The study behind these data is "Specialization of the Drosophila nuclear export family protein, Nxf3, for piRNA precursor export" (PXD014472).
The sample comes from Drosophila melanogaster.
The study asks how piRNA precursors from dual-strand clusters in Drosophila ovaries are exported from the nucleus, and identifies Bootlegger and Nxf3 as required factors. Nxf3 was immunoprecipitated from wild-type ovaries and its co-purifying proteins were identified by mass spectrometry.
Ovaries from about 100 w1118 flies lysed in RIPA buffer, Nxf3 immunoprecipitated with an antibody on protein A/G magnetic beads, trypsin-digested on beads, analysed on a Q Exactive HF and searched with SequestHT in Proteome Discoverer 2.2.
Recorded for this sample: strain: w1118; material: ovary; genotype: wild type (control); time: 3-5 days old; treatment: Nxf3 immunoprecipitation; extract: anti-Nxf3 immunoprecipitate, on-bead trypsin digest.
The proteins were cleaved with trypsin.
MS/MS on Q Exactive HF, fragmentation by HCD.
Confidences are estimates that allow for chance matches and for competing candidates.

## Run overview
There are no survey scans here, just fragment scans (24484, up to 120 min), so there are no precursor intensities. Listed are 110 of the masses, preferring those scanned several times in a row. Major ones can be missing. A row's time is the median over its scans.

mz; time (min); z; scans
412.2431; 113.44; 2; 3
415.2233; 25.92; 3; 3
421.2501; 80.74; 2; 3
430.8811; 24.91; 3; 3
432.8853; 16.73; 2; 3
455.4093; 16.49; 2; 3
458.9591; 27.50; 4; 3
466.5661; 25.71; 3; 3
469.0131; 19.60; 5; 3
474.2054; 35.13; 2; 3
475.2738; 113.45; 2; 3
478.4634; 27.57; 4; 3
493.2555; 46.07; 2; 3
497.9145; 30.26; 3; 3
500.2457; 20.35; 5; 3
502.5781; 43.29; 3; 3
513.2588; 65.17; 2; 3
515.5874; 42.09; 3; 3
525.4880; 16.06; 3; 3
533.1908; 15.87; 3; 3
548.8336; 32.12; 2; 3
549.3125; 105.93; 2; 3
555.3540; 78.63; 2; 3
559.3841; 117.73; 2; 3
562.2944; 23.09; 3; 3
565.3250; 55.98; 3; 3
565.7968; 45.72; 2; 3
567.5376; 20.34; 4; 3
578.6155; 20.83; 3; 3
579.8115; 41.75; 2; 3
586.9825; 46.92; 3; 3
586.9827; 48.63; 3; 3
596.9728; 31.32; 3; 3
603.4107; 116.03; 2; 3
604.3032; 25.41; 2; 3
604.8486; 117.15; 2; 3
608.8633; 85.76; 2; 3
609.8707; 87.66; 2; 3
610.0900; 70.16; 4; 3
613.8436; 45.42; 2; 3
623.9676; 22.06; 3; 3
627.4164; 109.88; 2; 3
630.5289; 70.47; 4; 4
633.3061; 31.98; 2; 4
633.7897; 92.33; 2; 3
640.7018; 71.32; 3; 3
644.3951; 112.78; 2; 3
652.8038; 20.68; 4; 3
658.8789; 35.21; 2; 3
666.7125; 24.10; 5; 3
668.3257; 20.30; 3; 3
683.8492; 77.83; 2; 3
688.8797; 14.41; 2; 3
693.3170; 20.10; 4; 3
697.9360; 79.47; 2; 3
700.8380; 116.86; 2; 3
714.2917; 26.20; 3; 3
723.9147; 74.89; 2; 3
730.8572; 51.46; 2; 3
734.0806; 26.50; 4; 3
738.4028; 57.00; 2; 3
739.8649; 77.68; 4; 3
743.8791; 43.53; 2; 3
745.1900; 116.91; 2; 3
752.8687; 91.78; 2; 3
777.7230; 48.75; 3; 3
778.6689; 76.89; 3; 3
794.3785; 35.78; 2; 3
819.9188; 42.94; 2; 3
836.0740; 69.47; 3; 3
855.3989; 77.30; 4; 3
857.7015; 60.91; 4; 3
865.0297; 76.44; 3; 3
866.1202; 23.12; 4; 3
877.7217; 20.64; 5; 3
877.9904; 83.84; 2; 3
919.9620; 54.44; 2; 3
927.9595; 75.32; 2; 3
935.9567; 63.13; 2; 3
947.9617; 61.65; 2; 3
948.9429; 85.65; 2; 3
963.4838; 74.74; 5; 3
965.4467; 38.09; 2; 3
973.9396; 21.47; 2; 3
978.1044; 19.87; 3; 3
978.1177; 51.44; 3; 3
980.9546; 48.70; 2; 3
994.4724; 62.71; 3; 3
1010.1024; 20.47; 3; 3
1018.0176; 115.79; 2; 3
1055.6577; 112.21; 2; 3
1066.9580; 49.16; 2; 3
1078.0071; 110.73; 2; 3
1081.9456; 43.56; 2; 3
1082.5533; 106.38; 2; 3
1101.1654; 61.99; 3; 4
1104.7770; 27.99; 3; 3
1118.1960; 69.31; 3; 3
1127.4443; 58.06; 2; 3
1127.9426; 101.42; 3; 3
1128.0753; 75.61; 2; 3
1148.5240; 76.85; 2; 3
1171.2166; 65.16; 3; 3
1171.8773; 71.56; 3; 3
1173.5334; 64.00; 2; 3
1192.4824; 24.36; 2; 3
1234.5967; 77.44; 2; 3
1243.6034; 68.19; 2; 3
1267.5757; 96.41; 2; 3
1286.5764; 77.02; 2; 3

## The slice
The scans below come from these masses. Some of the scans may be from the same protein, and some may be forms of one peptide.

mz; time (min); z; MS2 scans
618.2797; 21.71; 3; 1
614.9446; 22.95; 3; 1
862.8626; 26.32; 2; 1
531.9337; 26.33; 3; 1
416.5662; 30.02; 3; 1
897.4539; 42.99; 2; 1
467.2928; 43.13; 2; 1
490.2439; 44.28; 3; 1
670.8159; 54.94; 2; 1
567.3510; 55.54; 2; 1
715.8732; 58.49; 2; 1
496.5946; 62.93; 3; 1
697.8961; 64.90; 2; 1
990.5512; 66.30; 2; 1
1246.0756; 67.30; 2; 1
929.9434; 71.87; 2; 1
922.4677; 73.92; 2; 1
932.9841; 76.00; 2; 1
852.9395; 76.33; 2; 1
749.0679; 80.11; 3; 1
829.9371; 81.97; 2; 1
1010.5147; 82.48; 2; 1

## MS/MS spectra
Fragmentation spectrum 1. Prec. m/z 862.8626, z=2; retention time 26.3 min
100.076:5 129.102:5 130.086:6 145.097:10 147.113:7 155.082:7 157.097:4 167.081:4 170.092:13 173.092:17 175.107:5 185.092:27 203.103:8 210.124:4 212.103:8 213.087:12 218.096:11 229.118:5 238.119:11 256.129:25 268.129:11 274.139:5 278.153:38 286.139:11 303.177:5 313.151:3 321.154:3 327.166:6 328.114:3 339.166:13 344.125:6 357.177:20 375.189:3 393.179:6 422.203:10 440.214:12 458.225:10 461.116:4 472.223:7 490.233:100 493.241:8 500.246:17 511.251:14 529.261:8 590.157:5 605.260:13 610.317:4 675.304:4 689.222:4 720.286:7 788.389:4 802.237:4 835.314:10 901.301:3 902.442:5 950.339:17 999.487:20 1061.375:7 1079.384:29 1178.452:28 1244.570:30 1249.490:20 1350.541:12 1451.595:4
Proposed peptide: ATTTTAVEDDDDPDMK (prob. 99%)
Protein: Charged multivesicular body protein 4 (shrb, Q8T0Q4)
Peak identities: 147.11 [y1], 278.15 [y2], 393.18 [y3], 490.23 [y4], 605.26 [y5], 720.29 [y6], 835.31 [y7], 950.34 [y8], 1079.38 [y9], 1178.45 [y10], 1249.49 [y11], 1350.54 [y12], 1451.60 [y13], 173.09 [b2], 274.14 [b3], 375.19 [b4], 129.10 [y1-18], 130.09 [y1-17], 472.22 [y4-18], 1061.38 [y9-18], 155.08 [b2-18], 256.13 [b3-18], 357.18 [b4-18], 458.23 [b5-18], 529.26 [b6-18], 145.10 [a2], 175.11 [internal TT-28], 185.09 [internal DP-28], 203.10 [internal TT], 213.09 [internal DP], 229.12 [internal VE], 328.11 [internal DDP], 344.13 [internal PDM], 461.12 [internal DDDD]

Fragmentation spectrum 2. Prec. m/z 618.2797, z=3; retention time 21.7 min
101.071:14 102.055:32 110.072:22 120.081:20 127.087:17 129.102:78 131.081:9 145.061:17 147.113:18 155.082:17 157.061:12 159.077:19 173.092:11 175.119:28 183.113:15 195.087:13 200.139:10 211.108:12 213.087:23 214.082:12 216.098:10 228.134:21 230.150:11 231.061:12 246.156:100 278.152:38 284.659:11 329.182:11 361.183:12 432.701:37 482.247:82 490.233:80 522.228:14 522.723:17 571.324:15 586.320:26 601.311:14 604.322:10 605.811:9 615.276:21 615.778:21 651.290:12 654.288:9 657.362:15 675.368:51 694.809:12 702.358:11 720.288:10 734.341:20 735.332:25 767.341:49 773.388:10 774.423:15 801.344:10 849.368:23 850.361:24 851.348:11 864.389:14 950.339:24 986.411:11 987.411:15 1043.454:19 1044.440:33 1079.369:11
Relative to scan 1, this peptide measures about 128.11 Da heavier. Recurring here: scan 1's y1, y2, y4, y6, y8 and y9.
Proposed peptide: KATTTTAVEDDDDPDMK (prob. 99%)
Protein: Charged multivesicular body protein 4 (shrb, Q8T0Q4)
Peak identities: 147.11 [y1], 278.15 [y2], 490.23 [y4], 720.29 [y6], 950.34 [y8], 1079.37 [y9], 200.14 [b2], 604.32 [b6], 675.37 [b7], 774.42 [b8], 129.10 [y1-18], 183.11 [b2-17], 586.32 [b6-18], 657.36 [b7-18], 329.18 [b7-18^2+], 615.78 [b12-18^2+], 102.06 [E immonium]

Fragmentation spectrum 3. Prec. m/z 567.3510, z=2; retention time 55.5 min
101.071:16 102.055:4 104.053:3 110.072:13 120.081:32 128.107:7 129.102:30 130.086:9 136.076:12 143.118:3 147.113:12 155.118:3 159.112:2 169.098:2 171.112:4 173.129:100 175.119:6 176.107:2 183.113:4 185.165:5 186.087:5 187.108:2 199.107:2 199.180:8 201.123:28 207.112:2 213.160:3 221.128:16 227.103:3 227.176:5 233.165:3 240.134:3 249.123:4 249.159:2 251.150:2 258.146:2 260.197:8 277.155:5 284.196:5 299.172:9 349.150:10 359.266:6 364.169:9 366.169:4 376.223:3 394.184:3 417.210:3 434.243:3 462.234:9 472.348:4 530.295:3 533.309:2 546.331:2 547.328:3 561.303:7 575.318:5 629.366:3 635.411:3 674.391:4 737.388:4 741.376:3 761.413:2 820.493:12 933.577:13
Proposed peptide: TVLGQYLVLK (prob. 99%)
Protein: Barrier-to-autointegration factor (baf, Q9VLU0)
Peak identities: 147.11 [y1], 260.20 [y2], 359.27 [y3], 472.35 [y4], 635.41 [y5], 820.49 [y7], 933.58 [y8], 201.12 [b2], 129.10 [y1-18], 130.09 [y1-17], 183.11 [b2-18], 173.13 [a2], 143.12 [internal LG-28], 171.11 [internal LG], 185.17 [internal VL-28], 186.09 [internal GQ], 213.16 [internal VL], 249.16 [internal YL-28], 277.16 [internal YL], 299.17 [internal LGQ], 349.15 [internal GQY], 376.22 [internal YLV], 462.23 [internal LGQY], 101.07 [Q immonium], 136.08 [Y immonium]

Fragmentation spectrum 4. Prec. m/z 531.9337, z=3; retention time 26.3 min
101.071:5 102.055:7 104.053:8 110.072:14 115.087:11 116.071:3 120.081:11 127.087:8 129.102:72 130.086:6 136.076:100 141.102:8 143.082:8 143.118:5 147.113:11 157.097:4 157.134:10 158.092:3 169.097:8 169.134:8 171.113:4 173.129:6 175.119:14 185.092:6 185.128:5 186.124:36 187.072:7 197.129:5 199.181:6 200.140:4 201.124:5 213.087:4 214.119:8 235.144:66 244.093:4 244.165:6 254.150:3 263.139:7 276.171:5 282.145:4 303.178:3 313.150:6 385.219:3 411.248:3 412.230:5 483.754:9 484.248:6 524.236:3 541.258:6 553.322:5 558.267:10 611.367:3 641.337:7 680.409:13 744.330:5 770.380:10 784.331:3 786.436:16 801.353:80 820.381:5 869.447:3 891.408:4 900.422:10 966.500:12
Proposed peptide: NVEGLDPVETQHQK (prob. 99%)
Protein: DNA-directed RNA polymerase II subunit RPB2 (Polr2B, P08266)
Peak identities: 147.11 [y1], 412.23 [y3], 641.34 [y5], 770.38 [y6], 869.45 [y7], 966.50 [y8], 483.75 [y8^2+], 214.12 [b2], 129.10 [y1-18], 130.09 [y1-17], 186.12 [a2], 101.07 [Q immonium], 102.06 [E immonium], 110.07 [H immonium]
Likely also present: YVGGEYGYR [z=2] - 175.12 [y1], 263.14 [b2], 558.27 [y4], 744.33 [y6], 801.35 [y7], 900.42 [y8]

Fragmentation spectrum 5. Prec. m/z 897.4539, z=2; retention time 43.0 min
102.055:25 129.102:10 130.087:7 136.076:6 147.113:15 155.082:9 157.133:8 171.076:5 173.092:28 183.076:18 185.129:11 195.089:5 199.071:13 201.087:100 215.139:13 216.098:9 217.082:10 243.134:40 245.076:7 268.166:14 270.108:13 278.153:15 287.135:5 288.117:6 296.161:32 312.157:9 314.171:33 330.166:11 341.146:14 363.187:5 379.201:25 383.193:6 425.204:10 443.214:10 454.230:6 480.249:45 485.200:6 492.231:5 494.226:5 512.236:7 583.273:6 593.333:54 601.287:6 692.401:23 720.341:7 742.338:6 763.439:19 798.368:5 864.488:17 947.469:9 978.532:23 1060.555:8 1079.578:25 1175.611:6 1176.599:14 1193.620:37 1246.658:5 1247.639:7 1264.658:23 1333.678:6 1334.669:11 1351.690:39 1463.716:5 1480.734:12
Proposed peptide: EALESANTNTAVLTTMK (prob. 99%)
Protein: Charged multivesicular body protein 4 (shrb, Q8T0Q4)
Peak identities: 147.11 [y1], 278.15 [y2], 379.20 [y3], 480.25 [y4], 593.33 [y5], 692.40 [y6], 763.44 [y7], 864.49 [y8], 978.53 [y9], 1079.58 [y10], 1193.62 [y11], 1264.66 [y12], 1351.69 [y13], 1480.73 [y14], 201.09 [b2], 314.17 [b3], 443.21 [b4], 601.29 [b6], 129.10 [y1-18], 130.09 [y1-17], 1175.61 [y11-18], 1176.60 [y11-17], 1246.66 [y12-18], 1247.64 [y12-17], 1333.68 [y13-18], 1334.67 [y13-17], 1463.72 [y14-17], 183.08 [b2-18], 296.16 [b3-18], 425.20 [b4-18], 512.24 [b5-18], 583.27 [b6-18], 798.37 [b8-18], 102.06 [a1], 173.09 [a2], 157.13 [internal AL-28], 185.13 [internal AL], 199.07 [internal ES-18], 215.14 [internal LT], 216.10 [internal NT], 217.08 [internal ES], 243.13 [internal LE], 270.11 [internal ESA-18], 287.14 [internal ANT], 288.12 [internal ESA], 312.16 [internal LES-18], 330.17 [internal LES]
Likely also present: GHKEDEEDEEDESVLNIDIESEK [z=3] - 195.09 [b2], 363.19 [y3], 492.23 [y4], 720.34 [y6], 947.47 [y8], 1060.56 [y9]

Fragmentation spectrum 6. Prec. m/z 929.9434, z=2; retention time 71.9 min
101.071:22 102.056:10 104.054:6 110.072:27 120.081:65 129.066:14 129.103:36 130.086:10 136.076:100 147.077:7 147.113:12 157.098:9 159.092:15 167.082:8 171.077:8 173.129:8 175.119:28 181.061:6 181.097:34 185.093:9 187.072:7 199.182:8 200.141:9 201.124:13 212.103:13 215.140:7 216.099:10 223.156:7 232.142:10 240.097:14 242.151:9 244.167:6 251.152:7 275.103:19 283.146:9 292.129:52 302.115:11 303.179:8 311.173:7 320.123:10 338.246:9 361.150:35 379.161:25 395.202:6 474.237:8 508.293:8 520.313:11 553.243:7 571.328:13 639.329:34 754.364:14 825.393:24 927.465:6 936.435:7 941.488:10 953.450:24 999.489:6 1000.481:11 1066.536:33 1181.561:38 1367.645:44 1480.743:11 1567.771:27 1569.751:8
Proposed peptide: YQSLWDLQADMLYGR (prob. 99%)
Protein: Dynein heavy chain, cytoplasmic (Dhc64C, P37276)
Peak identities: 175.12 [y1], 232.14 [y2], 395.20 [y3], 508.29 [y4], 639.33 [y5], 754.36 [y6], 825.39 [y7], 953.45 [y8], 1066.54 [y9], 1181.56 [y10], 1367.65 [y11], 1480.74 [y12], 1567.77 [y13], 292.13 [b2], 379.16 [b3], 936.44 [y8-17], 275.10 [b2-17], 361.15 [b3-18], 474.24 [b4-18], 173.13 [internal SL-28], 187.07 [internal AD], 201.12 [internal SL], 216.10 [internal QS], 242.15 [internal LQ], 302.12 [internal WD], 101.07 [Q immonium], 104.05 [M immonium], 136.08 [Y immonium], 159.09 [W immonium]

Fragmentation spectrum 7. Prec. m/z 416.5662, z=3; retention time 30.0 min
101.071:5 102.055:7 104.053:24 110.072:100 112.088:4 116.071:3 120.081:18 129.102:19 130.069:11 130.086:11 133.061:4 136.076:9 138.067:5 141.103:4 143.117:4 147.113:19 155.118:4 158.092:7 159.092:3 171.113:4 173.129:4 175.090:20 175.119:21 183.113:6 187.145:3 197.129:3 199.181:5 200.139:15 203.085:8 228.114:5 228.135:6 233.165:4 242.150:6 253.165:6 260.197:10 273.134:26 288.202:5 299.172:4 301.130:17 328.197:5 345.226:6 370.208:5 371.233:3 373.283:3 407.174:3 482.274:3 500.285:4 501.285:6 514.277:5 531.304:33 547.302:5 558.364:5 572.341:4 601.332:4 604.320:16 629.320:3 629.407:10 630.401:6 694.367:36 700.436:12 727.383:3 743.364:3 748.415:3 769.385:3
Proposed peptide: LRETENMLIK selected as M+1 (prob. 90%)
Protein: Charged multivesicular body protein 4 (shrb, Q8T0Q4)
Peak identities: 147.11 [y1], 260.20 [y2], 373.28 [y3], 187.15 [y3^2+], 500.29 [b4], 629.32 [b5], 743.36 [b6], 129.10 [y1-18], 130.09 [y1-17], 601.33 [y5-17], 253.17 [b2-17], 482.27 [b4-18], 371.23 [a3], 102.06 [E immonium], 104.05 [M immonium], 112.09 [R-17 immonium], 501.29 [b4 13C]

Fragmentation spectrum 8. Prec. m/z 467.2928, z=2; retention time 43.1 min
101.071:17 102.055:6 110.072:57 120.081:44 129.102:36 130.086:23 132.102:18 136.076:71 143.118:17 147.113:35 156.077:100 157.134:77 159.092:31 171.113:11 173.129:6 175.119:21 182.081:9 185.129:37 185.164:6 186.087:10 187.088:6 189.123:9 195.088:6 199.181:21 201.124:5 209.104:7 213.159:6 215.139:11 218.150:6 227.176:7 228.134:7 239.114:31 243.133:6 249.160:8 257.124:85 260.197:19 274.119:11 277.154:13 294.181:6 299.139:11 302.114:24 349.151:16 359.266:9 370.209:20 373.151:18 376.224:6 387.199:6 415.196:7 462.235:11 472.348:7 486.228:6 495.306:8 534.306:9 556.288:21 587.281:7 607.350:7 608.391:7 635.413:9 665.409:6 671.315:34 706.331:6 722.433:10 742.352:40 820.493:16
Against scan 3, the neutral mass is about 200.12 Da lighter. Recurring here: scan 3's y1, y2, y3, y4, y5 and y7.
Proposed peptide: LGQYLVLK (prob. 95%)
Protein: Barrier-to-autointegration factor (baf, Q9VLU0)
Peak identities: 147.11 [y1], 260.20 [y2], 359.27 [y3], 472.35 [y4], 635.41 [y5], 820.49 [y7], 171.11 [b2], 462.24 [b4], 129.10 [y1-18], 130.09 [y1-17], 143.12 [a2], 101.07 [Q immonium], 136.08 [Y immonium]

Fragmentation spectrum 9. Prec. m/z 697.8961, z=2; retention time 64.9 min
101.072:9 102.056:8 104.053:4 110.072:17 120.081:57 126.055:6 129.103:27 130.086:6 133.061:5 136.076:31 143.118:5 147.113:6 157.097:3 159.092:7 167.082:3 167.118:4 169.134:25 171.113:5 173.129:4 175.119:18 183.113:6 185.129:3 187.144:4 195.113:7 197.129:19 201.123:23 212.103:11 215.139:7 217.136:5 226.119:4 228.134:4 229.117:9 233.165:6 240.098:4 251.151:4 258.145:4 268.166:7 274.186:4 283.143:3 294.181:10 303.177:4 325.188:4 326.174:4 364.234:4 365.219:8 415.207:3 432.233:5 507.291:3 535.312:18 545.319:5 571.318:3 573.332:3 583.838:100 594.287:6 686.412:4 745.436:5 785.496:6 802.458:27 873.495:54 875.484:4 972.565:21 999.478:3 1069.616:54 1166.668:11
Proposed peptide: DLPPVAGSIIWAR (prob. 99%)
Protein: Dynein heavy chain, cytoplasmic (Dhc64C, P37276)
Peak identities: 175.12 [y1], 432.23 [y3], 545.32 [y4], 745.44 [y6], 802.46 [y7], 873.50 [y8], 972.57 [y9], 1069.62 [y10], 535.31 [y10^2+], 1166.67 [y11], 583.84 [y11^2+], 229.12 [b2], 326.17 [b3], 415.21 [y3-17], 201.12 [a2], 143.12 [internal VA-28], 167.12 [internal PP-28], 169.13 [internal PV-28], 171.11 [internal VA], 195.11 [internal PP], 197.13 [internal PV], 228.13 [internal VAG], 258.15 [internal GSI], 268.17 [internal PVA], 294.18 [internal PPV], 325.19 [internal PVAG], 365.22 [internal PPVA], 159.09 [W immonium]

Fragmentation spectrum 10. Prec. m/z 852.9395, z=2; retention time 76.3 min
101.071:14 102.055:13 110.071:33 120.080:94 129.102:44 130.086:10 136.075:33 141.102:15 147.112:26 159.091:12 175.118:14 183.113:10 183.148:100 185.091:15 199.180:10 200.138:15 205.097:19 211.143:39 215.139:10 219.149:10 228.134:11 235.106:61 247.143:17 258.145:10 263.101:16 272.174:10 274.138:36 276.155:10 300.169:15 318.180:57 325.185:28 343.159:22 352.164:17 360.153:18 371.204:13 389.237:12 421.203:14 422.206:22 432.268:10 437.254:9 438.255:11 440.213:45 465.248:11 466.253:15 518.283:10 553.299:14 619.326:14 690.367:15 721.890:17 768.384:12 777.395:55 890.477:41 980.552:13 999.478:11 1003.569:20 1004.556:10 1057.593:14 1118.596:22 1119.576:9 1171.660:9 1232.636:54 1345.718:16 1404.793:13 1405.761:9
Proposed peptide: DFPINDLLSATELEK (prob. 99%)
Protein: Dynein heavy chain, cytoplasmic (Dhc64C, P37276)
Peak identities: 147.11 [y1], 276.16 [y2], 389.24 [y3], 518.28 [y4], 619.33 [y5], 690.37 [y6], 777.40 [y7], 890.48 [y8], 1003.57 [y9], 1118.60 [y10], 1232.64 [y11], 1345.72 [y12], 721.89 [y13^2+], 263.10 [b2], 360.15 [b3], 129.10 [y1-18], 130.09 [y1-17], 258.15 [y2-18], 235.11 [a2], 325.19 [internal PIN], 343.16 [internal IND], 440.21 [internal PIND], 553.30 [internal PINDL], 102.06 [E immonium], 120.08 [F immonium]

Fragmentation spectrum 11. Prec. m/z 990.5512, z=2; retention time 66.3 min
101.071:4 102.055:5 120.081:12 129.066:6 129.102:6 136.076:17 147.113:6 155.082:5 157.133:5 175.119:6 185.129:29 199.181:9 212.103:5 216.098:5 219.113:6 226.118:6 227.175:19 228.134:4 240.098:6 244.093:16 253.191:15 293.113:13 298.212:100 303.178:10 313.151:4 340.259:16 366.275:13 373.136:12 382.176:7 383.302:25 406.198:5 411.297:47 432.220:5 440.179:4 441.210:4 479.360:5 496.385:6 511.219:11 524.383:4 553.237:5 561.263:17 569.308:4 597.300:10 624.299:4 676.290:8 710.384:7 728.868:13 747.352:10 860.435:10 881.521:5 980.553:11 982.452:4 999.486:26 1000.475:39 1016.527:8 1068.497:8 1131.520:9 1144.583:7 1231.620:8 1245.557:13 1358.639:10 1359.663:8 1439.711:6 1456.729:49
Proposed peptide: LALLLPGASGAGVINEDLEK (prob. 99%)
Protein: Serine/arginine repetitive matrix protein 1 (Srrm1, Q9VU43)
Peak identities: 147.11 [y1], 747.35 [y6], 860.44 [y7], 1016.53 [y9], 1144.58 [y11], 1231.62 [y12], 1359.66 [y14], 1456.73 [y15], 728.87 [y15^2+], 185.13 [b2], 298.21 [b3], 411.30 [b4], 524.38 [b5], 129.10 [y1-18], 1439.71 [y15-17], 157.13 [a2], 383.30 [a4], 496.39 [a5], 101.07 [internal GA-28], 129.07 [internal GA], 155.08 [internal PG], 199.18 [internal LL-28], 216.10 [internal GAS], 226.12 [internal PGA], 227.18 [internal LL], 228.13 [internal IN], 244.09 [internal NE], 313.15 [internal PGAS], 340.26 [internal LLL], 441.21 [internal PGASGA], 102.06 [E immonium]

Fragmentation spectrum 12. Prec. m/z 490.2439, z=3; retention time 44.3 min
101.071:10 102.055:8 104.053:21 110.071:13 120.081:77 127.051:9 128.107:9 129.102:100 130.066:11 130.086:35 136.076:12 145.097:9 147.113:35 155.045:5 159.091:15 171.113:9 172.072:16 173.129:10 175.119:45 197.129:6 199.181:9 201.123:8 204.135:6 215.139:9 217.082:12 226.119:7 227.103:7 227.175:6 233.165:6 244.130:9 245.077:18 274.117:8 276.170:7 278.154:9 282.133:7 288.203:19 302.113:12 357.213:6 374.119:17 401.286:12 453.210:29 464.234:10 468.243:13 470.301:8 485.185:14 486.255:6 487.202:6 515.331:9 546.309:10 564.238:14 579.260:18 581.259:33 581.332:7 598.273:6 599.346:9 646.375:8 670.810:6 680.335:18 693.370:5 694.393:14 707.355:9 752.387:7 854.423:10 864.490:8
Proposed peptide: KDEELFKDWMK (prob. 99%)
Protein: Barrier-to-autointegration factor (baf, Q9VLU0)
Peak identities: 147.11 [y1], 278.15 [y2], 464.23 [y3], 579.26 [y4], 707.36 [y5], 854.42 [y6], 670.81 [y10^2+], 244.13 [b2], 129.10 [y1-18], 130.09 [y1-17], 226.12 [b2-18], 227.10 [b2-17], 485.19 [b4-17], 598.27 [b5-17], 374.12 [internal DEE], 487.20 [internal DEEL], 102.06 [E immonium], 104.05 [M immonium], 120.08 [F immonium], 159.09 [W immonium]

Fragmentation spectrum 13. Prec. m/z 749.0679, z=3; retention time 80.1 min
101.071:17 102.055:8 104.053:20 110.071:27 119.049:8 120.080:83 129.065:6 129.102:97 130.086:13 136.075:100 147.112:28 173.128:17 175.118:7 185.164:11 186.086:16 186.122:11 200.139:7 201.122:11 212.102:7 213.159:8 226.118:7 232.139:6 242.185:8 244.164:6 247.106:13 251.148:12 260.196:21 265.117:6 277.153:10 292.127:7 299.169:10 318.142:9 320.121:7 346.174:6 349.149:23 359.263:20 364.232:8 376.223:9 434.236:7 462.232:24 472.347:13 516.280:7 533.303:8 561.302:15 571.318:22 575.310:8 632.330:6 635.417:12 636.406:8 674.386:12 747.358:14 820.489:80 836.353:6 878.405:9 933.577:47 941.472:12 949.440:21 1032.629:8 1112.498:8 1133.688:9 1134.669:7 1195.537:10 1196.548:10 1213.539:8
Against scan 3, this peptide measures about 1111.49 Da heavier. The peaks in common include that scan's y1, y2, y3, y4, y5, y7 and y8.
Proposed peptide: LKDAGFDMAYTVLGQYLVLK (prob. 99%)
Protein: Barrier-to-autointegration factor (baf, Q9VLU0)
Peak identities: 147.11 [y1], 260.20 [y2], 359.26 [y3], 472.35 [y4], 635.42 [y5], 820.49 [y7], 933.58 [y8], 1032.63 [y9], 1133.69 [y10], 242.19 [b2], 632.33 [b6], 747.36 [b7], 878.41 [b8], 949.44 [b9], 1112.50 [b10], 1213.54 [b11], 129.10 [y1-18], 130.09 [y1-17], 1195.54 [b11-18], 129.07 [internal AG], 173.13 [internal TV-28], 185.16 [internal VL-28], 186.09 [internal GQ], 201.12 [internal TV], 213.16 [internal VL], 247.11 [internal YT-18], 265.12 [internal YT], 277.15 [internal YL], 292.13 [internal QY], 299.17 [internal LGQ], 320.12 [internal GFD], 349.15 [internal GQY], 376.22 [internal YLV], 462.23 [internal LGQY], 101.07 [Q immonium], 104.05 [M immonium], 120.08 [F immonium], 136.08 [Y immonium], 1196.55 [b11-18 13C]

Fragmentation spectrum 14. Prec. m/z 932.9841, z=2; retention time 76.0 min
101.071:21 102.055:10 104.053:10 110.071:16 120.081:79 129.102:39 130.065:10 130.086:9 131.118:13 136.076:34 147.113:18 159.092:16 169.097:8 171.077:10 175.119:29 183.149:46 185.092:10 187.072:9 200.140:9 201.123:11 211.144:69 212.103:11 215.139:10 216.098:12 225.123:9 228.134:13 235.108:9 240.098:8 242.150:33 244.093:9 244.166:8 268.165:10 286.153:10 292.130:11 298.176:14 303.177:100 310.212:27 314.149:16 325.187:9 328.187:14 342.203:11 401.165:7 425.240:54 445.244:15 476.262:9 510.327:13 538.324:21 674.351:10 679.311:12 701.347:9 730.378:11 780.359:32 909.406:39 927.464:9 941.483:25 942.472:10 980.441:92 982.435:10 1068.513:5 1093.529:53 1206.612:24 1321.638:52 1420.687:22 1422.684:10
Proposed peptide: FSPLVDLIAETNFDQR (prob. 90%)
Protein: ATP-dependent 6-phosphofructokinase (Pfk, P52034)
Peak identities: 175.12 [y1], 303.18 [y2], 679.31 [y5], 780.36 [y6], 909.41 [y7], 980.44 [y8], 1093.53 [y9], 1206.61 [y10], 1321.64 [y11], 235.11 [b2], 445.24 [b4], 286.15 [y2-17], 314.15 [b3-18], 183.15 [internal PL-28], 185.09 [internal SP], 211.14 [internal PL], 216.10 [internal TN], 244.09 [internal DQ], 298.18 [internal SPL], 310.21 [internal PLV], 328.19 [internal LVD], 342.20 [internal DLI], 425.24 [internal PLVD], 538.32 [internal PLVDL], 101.07 [Q immonium], 102.06 [E immonium], 120.08 [F immonium]

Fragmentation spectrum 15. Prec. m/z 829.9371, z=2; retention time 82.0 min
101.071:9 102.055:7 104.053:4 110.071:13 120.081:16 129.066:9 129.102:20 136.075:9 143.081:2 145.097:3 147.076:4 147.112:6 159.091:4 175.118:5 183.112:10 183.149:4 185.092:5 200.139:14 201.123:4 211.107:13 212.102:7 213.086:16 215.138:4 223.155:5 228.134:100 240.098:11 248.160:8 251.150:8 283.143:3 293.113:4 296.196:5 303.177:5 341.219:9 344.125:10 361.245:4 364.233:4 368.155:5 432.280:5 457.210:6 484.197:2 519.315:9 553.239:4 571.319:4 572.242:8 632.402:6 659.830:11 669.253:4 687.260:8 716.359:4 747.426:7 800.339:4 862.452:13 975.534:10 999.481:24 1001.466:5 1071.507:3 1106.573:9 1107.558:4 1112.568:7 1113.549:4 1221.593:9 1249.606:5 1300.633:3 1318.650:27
Proposed peptide: LNLPDMLDDISALTK (prob. 99%)
Protein: Rough deal protein (rod, O96695)
Peak identities: 147.11 [y1], 248.16 [y2], 361.25 [y3], 432.28 [y4], 519.32 [y5], 632.40 [y6], 747.43 [y7], 862.45 [y8], 975.53 [y9], 1106.57 [y10], 1221.59 [y11], 1318.65 [y12], 659.83 [y12^2+], 228.13 [b2], 341.22 [b3], 129.10 [y1-18], 1300.63 [y12-18], 211.11 [b2-17], 200.14 [a2], 183.11 [internal IS-18], 185.09 [internal PD-28], 201.12 [internal IS], 213.09 [internal PD], 215.14 [internal LT], 344.13 [internal PDM], 457.21 [internal LPDM], 687.26 [internal PDMLDD], 104.05 [M immonium]

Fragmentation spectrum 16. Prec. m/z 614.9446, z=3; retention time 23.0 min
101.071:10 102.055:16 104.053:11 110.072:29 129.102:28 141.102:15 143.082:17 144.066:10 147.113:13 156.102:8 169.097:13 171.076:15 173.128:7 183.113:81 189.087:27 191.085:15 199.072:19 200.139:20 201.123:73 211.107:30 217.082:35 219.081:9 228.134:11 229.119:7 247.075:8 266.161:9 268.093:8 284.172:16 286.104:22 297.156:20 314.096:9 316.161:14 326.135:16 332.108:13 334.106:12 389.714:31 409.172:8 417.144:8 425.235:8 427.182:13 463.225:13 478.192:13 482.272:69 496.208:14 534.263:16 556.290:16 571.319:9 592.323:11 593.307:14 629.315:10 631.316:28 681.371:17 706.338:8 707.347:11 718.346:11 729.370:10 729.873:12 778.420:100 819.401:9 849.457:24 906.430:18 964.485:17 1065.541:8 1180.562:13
Proposed peptide: EVDTSMDTDAPAQPTHK (prob. 99%)
Protein: Dynein heavy chain, cytoplasmic (Dhc64C, P37276)
Peak identities: 147.11 [y1], 284.17 [y2], 482.27 [y4], 681.37 [y6], 778.42 [y7], 389.71 [y7^2+], 849.46 [y8], 425.24 [y8^2+], 964.49 [y9], 1065.54 [y10], 1180.56 [y11], 229.12 [b2], 129.10 [y1-18], 266.16 [y2-18], 592.32 [y5-18], 593.31 [y5-17], 297.16 [y5-17^2+], 211.11 [b2-18], 326.14 [b3-18], 427.18 [b4-18], 102.06 [a1], 201.12 [a2], 141.10 [internal AP-28], 169.10 [internal AP], 171.08 [internal TS-18], 189.09 [internal TS], 191.09 [internal SM-28], 199.07 [internal DT-18], 217.08 [internal DT], 219.08 [internal SM], 247.08 [internal MD], 314.10 [internal DTD-18], 332.11 [internal DTD], 334.11 [internal SMD], 101.07 [Q immonium], 104.05 [M immonium], 110.07 [H immonium]

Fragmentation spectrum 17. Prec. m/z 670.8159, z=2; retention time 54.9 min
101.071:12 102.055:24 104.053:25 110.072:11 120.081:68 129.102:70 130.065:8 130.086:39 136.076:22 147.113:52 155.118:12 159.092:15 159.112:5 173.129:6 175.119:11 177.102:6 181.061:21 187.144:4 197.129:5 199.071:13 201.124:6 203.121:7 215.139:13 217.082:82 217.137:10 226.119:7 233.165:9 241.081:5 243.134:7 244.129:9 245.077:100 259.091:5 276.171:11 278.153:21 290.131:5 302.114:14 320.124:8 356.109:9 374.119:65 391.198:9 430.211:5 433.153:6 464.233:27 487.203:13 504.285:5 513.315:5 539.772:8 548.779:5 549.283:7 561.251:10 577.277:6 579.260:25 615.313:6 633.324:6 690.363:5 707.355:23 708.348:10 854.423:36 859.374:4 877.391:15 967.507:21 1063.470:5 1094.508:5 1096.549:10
Against scan 12, this peptide measures about 128.09 Da lighter. Shared peaks include scan 12's y1, y2, y3, y4, y5 and y6.
Proposed peptide: DEELFKDWMK (prob. 99%)
Protein: Barrier-to-autointegration factor (baf, Q9VLU0)
Peak identities: 147.11 [y1], 278.15 [y2], 464.23 [y3], 579.26 [y4], 707.36 [y5], 854.42 [y6], 967.51 [y7], 1096.55 [y8], 548.78 [y8^2+], 245.08 [b2], 374.12 [b3], 487.20 [b4], 877.39 [b7], 1063.47 [b8], 129.10 [y1-18], 130.09 [y1-17], 561.25 [y4-18], 539.77 [y8-18^2+], 356.11 [b3-18], 217.08 [a2], 215.14 [internal EL-28], 241.08 [internal EE-18], 243.13 [internal EL], 244.13 [internal KD], 259.09 [internal EE], 276.17 [internal FK], 302.11 [internal DW], 391.20 [internal FKD], 430.21 [internal KDW], 433.15 [internal DWM], 504.29 [internal LFKD], 577.28 [internal FKDW], 102.06 [E immonium], 104.05 [M immonium], 120.08 [F immonium], 159.09 [W immonium], 549.28 [y8^2+ 13C]

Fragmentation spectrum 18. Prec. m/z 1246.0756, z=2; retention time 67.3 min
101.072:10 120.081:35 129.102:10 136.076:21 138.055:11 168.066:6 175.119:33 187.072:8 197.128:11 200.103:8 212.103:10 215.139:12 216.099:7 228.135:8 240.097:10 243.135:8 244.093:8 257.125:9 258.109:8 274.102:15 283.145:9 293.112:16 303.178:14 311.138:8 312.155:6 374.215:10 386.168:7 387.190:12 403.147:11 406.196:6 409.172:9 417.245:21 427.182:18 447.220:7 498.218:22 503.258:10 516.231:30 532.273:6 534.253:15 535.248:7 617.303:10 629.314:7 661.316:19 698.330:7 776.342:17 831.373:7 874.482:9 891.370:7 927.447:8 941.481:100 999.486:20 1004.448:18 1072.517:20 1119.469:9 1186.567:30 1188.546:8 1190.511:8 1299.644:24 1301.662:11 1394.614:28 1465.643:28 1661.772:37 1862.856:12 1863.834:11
Proposed peptide: EISDAISNPVAFGADLDDEDLER (prob. 99%)
Protein: Charged multivesicular body protein 4 (shrb, Q8T0Q4)
Peak identities: 175.12 [y1], 417.25 [y3], 532.27 [y4], 661.32 [y5], 776.34 [y6], 891.37 [y7], 1004.45 [y8], 1119.47 [y9], 1190.51 [y10], 1394.61 [y12], 1465.64 [y13], 1661.77 [y15], 831.37 [y15^2+], 1862.86 [y17], 243.14 [b2], 516.23 [b5], 629.31 [b6], 927.45 [b9], 312.16 [b3-18], 427.18 [b4-18], 498.22 [b5-18], 698.33 [b7-18], 215.14 [a2], 187.07 [internal DA], 197.13 [internal PV], 212.10 [internal NP], 244.09 [internal GAD], 274.10 [internal SDA], 387.19 [internal ISDA], 120.08 [F immonium]

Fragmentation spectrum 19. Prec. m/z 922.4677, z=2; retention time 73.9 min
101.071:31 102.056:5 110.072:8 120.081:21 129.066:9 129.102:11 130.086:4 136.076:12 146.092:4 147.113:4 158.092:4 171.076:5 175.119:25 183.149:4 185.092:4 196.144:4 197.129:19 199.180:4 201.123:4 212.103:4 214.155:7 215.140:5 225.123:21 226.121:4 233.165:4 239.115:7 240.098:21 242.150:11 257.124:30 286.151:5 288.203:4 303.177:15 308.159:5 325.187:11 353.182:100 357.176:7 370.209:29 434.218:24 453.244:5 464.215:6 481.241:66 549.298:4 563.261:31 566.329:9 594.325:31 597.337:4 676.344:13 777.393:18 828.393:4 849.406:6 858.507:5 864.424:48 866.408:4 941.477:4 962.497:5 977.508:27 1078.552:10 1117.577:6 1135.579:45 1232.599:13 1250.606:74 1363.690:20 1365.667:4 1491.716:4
Proposed peptide: (-17.03)-QLQQIDGTLSTIEMQR (prob. 99%)
Protein: Charged multivesicular body protein 4 (shrb, Q8T0Q4)
Peak identities: 175.12 [y1], 303.18 [y2], 434.22 [y3], 563.26 [y4], 676.34 [y5], 777.39 [y6], 864.42 [y7], 977.51 [y8], 1078.55 [y9], 1135.58 [y10], 1250.61 [y11], 1363.69 [y12], 225.12 [b2], 353.18 [b3], 481.24 [b4], 594.33 [b5], 158.09 [y1-17], 286.15 [y2-17], 1117.58 [y10-18], 1232.60 [y11-18], 464.22 [b4-17], 849.41 [b8-18], 962.50 [b9-18], 197.13 [a2], 325.19 [a3], 453.24 [a4], 566.33 [a5], 201.12 [internal LS], 214.16 [internal LQ-28], 215.14 [internal TL], 242.15 [internal LQ], 257.12 [internal QQ], 357.18 [internal QID], 370.21 [internal LQQ], 101.07 [Q immonium], 102.06 [E immonium]

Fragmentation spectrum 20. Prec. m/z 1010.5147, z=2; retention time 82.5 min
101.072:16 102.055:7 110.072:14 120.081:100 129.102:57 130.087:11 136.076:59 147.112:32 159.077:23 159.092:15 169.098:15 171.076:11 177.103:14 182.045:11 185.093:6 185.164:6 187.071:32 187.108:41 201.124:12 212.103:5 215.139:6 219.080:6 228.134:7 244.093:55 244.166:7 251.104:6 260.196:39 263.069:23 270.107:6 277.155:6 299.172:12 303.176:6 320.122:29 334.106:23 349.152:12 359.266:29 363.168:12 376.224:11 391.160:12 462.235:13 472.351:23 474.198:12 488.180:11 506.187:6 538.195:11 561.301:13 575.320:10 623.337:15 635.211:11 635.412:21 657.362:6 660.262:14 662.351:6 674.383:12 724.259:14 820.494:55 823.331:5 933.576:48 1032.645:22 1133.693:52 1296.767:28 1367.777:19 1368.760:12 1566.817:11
Relative to scan 13, this peptide measures about 225.17 Da lighter. Shared peaks include scan 13's y2, y3, y4, y5, y7, y8, y9 and y10. Moved by the same mass: scan 13's b9 to 724.26 (b7 here).
Proposed peptide: DAGFDM(+15.99)AYTVLGQYLVLK (prob. 99%)
Protein: Barrier-to-autointegration factor (baf, Q9VLU0)
Peak identities: 147.11 [y1], 260.20 [y2], 359.27 [y3], 472.35 [y4], 635.41 [y5], 820.49 [y7], 933.58 [y8], 1032.65 [y9], 1133.69 [y10], 1296.77 [y11], 187.07 [b2], 244.09 [b3], 391.16 [b4], 506.19 [b5], 724.26 [b7], 129.10 [y1-18], 130.09 [y1-17], 488.18 [b5-18], 635.21 [b6-18], 660.26 [b7-64], 823.33 [b8-64], 159.08 [a2], 363.17 [a4], 201.12 [internal TV], 219.08 [internal M(+15.99)A], 263.07 [internal DM(+15.99)], 277.16 [internal YL], 299.17 [internal LGQ], 320.12 [internal GFD], 334.11 [internal DM(+15.99)A], 349.15 [internal GQY], 376.22 [internal YLV], 462.24 [internal LGQY], 101.07 [Q immonium], 120.08 [F immonium], 136.08 [Y immonium]

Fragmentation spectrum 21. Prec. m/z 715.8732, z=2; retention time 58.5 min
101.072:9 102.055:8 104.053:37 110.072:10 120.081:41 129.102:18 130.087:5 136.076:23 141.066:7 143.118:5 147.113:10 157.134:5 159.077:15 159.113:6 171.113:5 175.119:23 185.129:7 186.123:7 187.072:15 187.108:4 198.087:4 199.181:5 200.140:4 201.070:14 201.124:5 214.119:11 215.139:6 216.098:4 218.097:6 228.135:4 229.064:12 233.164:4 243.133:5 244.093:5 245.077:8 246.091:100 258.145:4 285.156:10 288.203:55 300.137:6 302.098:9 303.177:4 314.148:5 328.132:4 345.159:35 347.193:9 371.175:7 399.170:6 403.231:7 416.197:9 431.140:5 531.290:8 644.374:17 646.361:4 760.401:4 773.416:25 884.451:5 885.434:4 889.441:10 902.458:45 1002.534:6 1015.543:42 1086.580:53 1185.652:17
Proposed peptide: MNVALEELQDLR (prob. 99%)
Protein: Dynein heavy chain, cytoplasmic (Dhc64C, P37276)
Peak identities: 175.12 [y1], 288.20 [y2], 403.23 [y3], 531.29 [y4], 644.37 [y5], 773.42 [y6], 902.46 [y7], 1015.54 [y8], 1086.58 [y9], 1185.65 [y10], 246.09 [b2], 345.16 [b3], 416.20 [b4], 884.45 [y7-18], 885.43 [y7-17], 229.06 [b2-17], 328.13 [b3-17], 399.17 [b4-17], 218.10 [a2], 143.12 [internal VA-28], 157.13 [internal AL-28], 171.11 [internal VA], 185.13 [internal AL], 186.12 [internal NV-28], 214.12 [internal NV], 215.14 [internal LE-28], 216.10 [internal QD-28], 243.13 [internal LE], 244.09 [internal QD], 285.16 [internal NVA], 101.07 [Q immonium], 102.06 [E immonium], 104.05 [M immonium]

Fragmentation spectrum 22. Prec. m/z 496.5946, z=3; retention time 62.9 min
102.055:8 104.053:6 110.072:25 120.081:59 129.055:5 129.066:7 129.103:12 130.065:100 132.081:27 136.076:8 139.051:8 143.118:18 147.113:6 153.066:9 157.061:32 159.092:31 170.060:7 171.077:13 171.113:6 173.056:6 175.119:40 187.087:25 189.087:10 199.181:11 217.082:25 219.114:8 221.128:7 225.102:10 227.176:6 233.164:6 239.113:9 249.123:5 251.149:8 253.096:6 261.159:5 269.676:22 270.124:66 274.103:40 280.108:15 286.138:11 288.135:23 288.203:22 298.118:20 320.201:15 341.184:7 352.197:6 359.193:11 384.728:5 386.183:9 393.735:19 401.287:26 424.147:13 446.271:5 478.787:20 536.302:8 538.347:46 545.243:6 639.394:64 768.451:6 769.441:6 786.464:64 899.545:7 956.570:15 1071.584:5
Proposed peptide: EWTDGLFTHILR (prob. 99%)
Protein: Dynein heavy chain, cytoplasmic (Dhc64C, P37276)
Peak identities: 175.12 [y1], 288.20 [y2], 401.29 [y3], 538.35 [y4], 269.68 [y4^2+], 639.39 [y5], 320.20 [y5^2+], 786.46 [y6], 393.74 [y6^2+], 899.55 [y7], 956.57 [y8], 478.79 [y8^2+], 536.30 [y9^2+], 768.45 [y6-18], 769.44 [y6-17], 384.73 [y6-18^2+], 298.12 [b2-18], 102.06 [a1], 288.14 [a2], 143.12 [internal GL-28], 171.11 [internal GL], 173.06 [internal DG], 189.09 [internal TD-28], 199.18 [internal IL-28], 217.08 [internal TD], 221.13 [internal FT-28], 227.18 [internal IL], 233.16 [internal LF-28], 239.11 [internal TH], 249.12 [internal FT], 251.15 [internal HI], 261.16 [internal LF], 274.10 [internal TDG], 286.14 [internal DGL], 352.20 [internal THI], 386.18 [internal FTH], 110.07 [H immonium], 120.08 [F immonium], 159.09 [W immonium]

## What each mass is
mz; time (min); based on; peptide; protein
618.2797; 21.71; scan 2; KATTTTAVEDDDDPDMK; shrb
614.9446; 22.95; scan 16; EVDTSMDTDAPAQPTHK; Dhc64C
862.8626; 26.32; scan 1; ATTTTAVEDDDDPDMK; shrb
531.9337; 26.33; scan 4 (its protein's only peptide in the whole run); NVEGLDPVETQHQK; Polr2B (rests on one peptide)
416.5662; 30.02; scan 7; LRETENMLIK selected as M+1; shrb
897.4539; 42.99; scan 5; EALESANTNTAVLTTMK; shrb
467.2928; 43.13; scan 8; LGQYLVLK; baf
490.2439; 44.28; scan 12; KDEELFKDWMK; baf
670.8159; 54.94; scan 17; DEELFKDWMK; baf
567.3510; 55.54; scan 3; TVLGQYLVLK; baf
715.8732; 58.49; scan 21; MNVALEELQDLR; Dhc64C
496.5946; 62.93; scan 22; EWTDGLFTHILR; Dhc64C
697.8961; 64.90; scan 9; DLPPVAGSIIWAR; Dhc64C
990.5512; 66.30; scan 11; LALLLPGASGAGVINEDLEK; Srrm1
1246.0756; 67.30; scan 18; EISDAISNPVAFGADLDDEDLER; shrb
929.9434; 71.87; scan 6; YQSLWDLQADMLYGR; Dhc64C
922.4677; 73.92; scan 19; (-17.03)-QLQQIDGTLSTIEMQR; shrb
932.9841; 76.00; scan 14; FSPLVDLIAETNFDQR; Pfk
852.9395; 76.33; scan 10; DFPINDLLSATELEK; Dhc64C
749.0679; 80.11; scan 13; LKDAGFDMAYTVLGQYLVLK; baf
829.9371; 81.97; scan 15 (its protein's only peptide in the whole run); LNLPDMLDDISALTK; rod (rests on one peptide)
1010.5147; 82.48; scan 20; DAGFDM(+15.99)AYTVLGQYLVLK; baf

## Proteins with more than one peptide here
- Scans 1, 2, 5, 7, 18 and 19: 6 peptides of Charged multivesicular body protein 4 (shrb, Q8T0Q4). These scans cover residues 25-34, 74-106, 140-162 and 203-219 of its 226 residues.
- Scans 3, 8, 12, 13, 17 and 20: 6 peptides of Barrier-to-autointegration factor (baf, Q9VLU0). These scans cover residues 35-65 of its 90 residues.
- Scans 6, 9, 10, 16, 21 and 22: 6 peptides of Dynein heavy chain, cytoplasmic (Dhc64C, P37276). These scans cover residues 338-352, 634-646, 926-942, 1047-1061, 1309-1320 and 2260-2271 of its 4639 residues.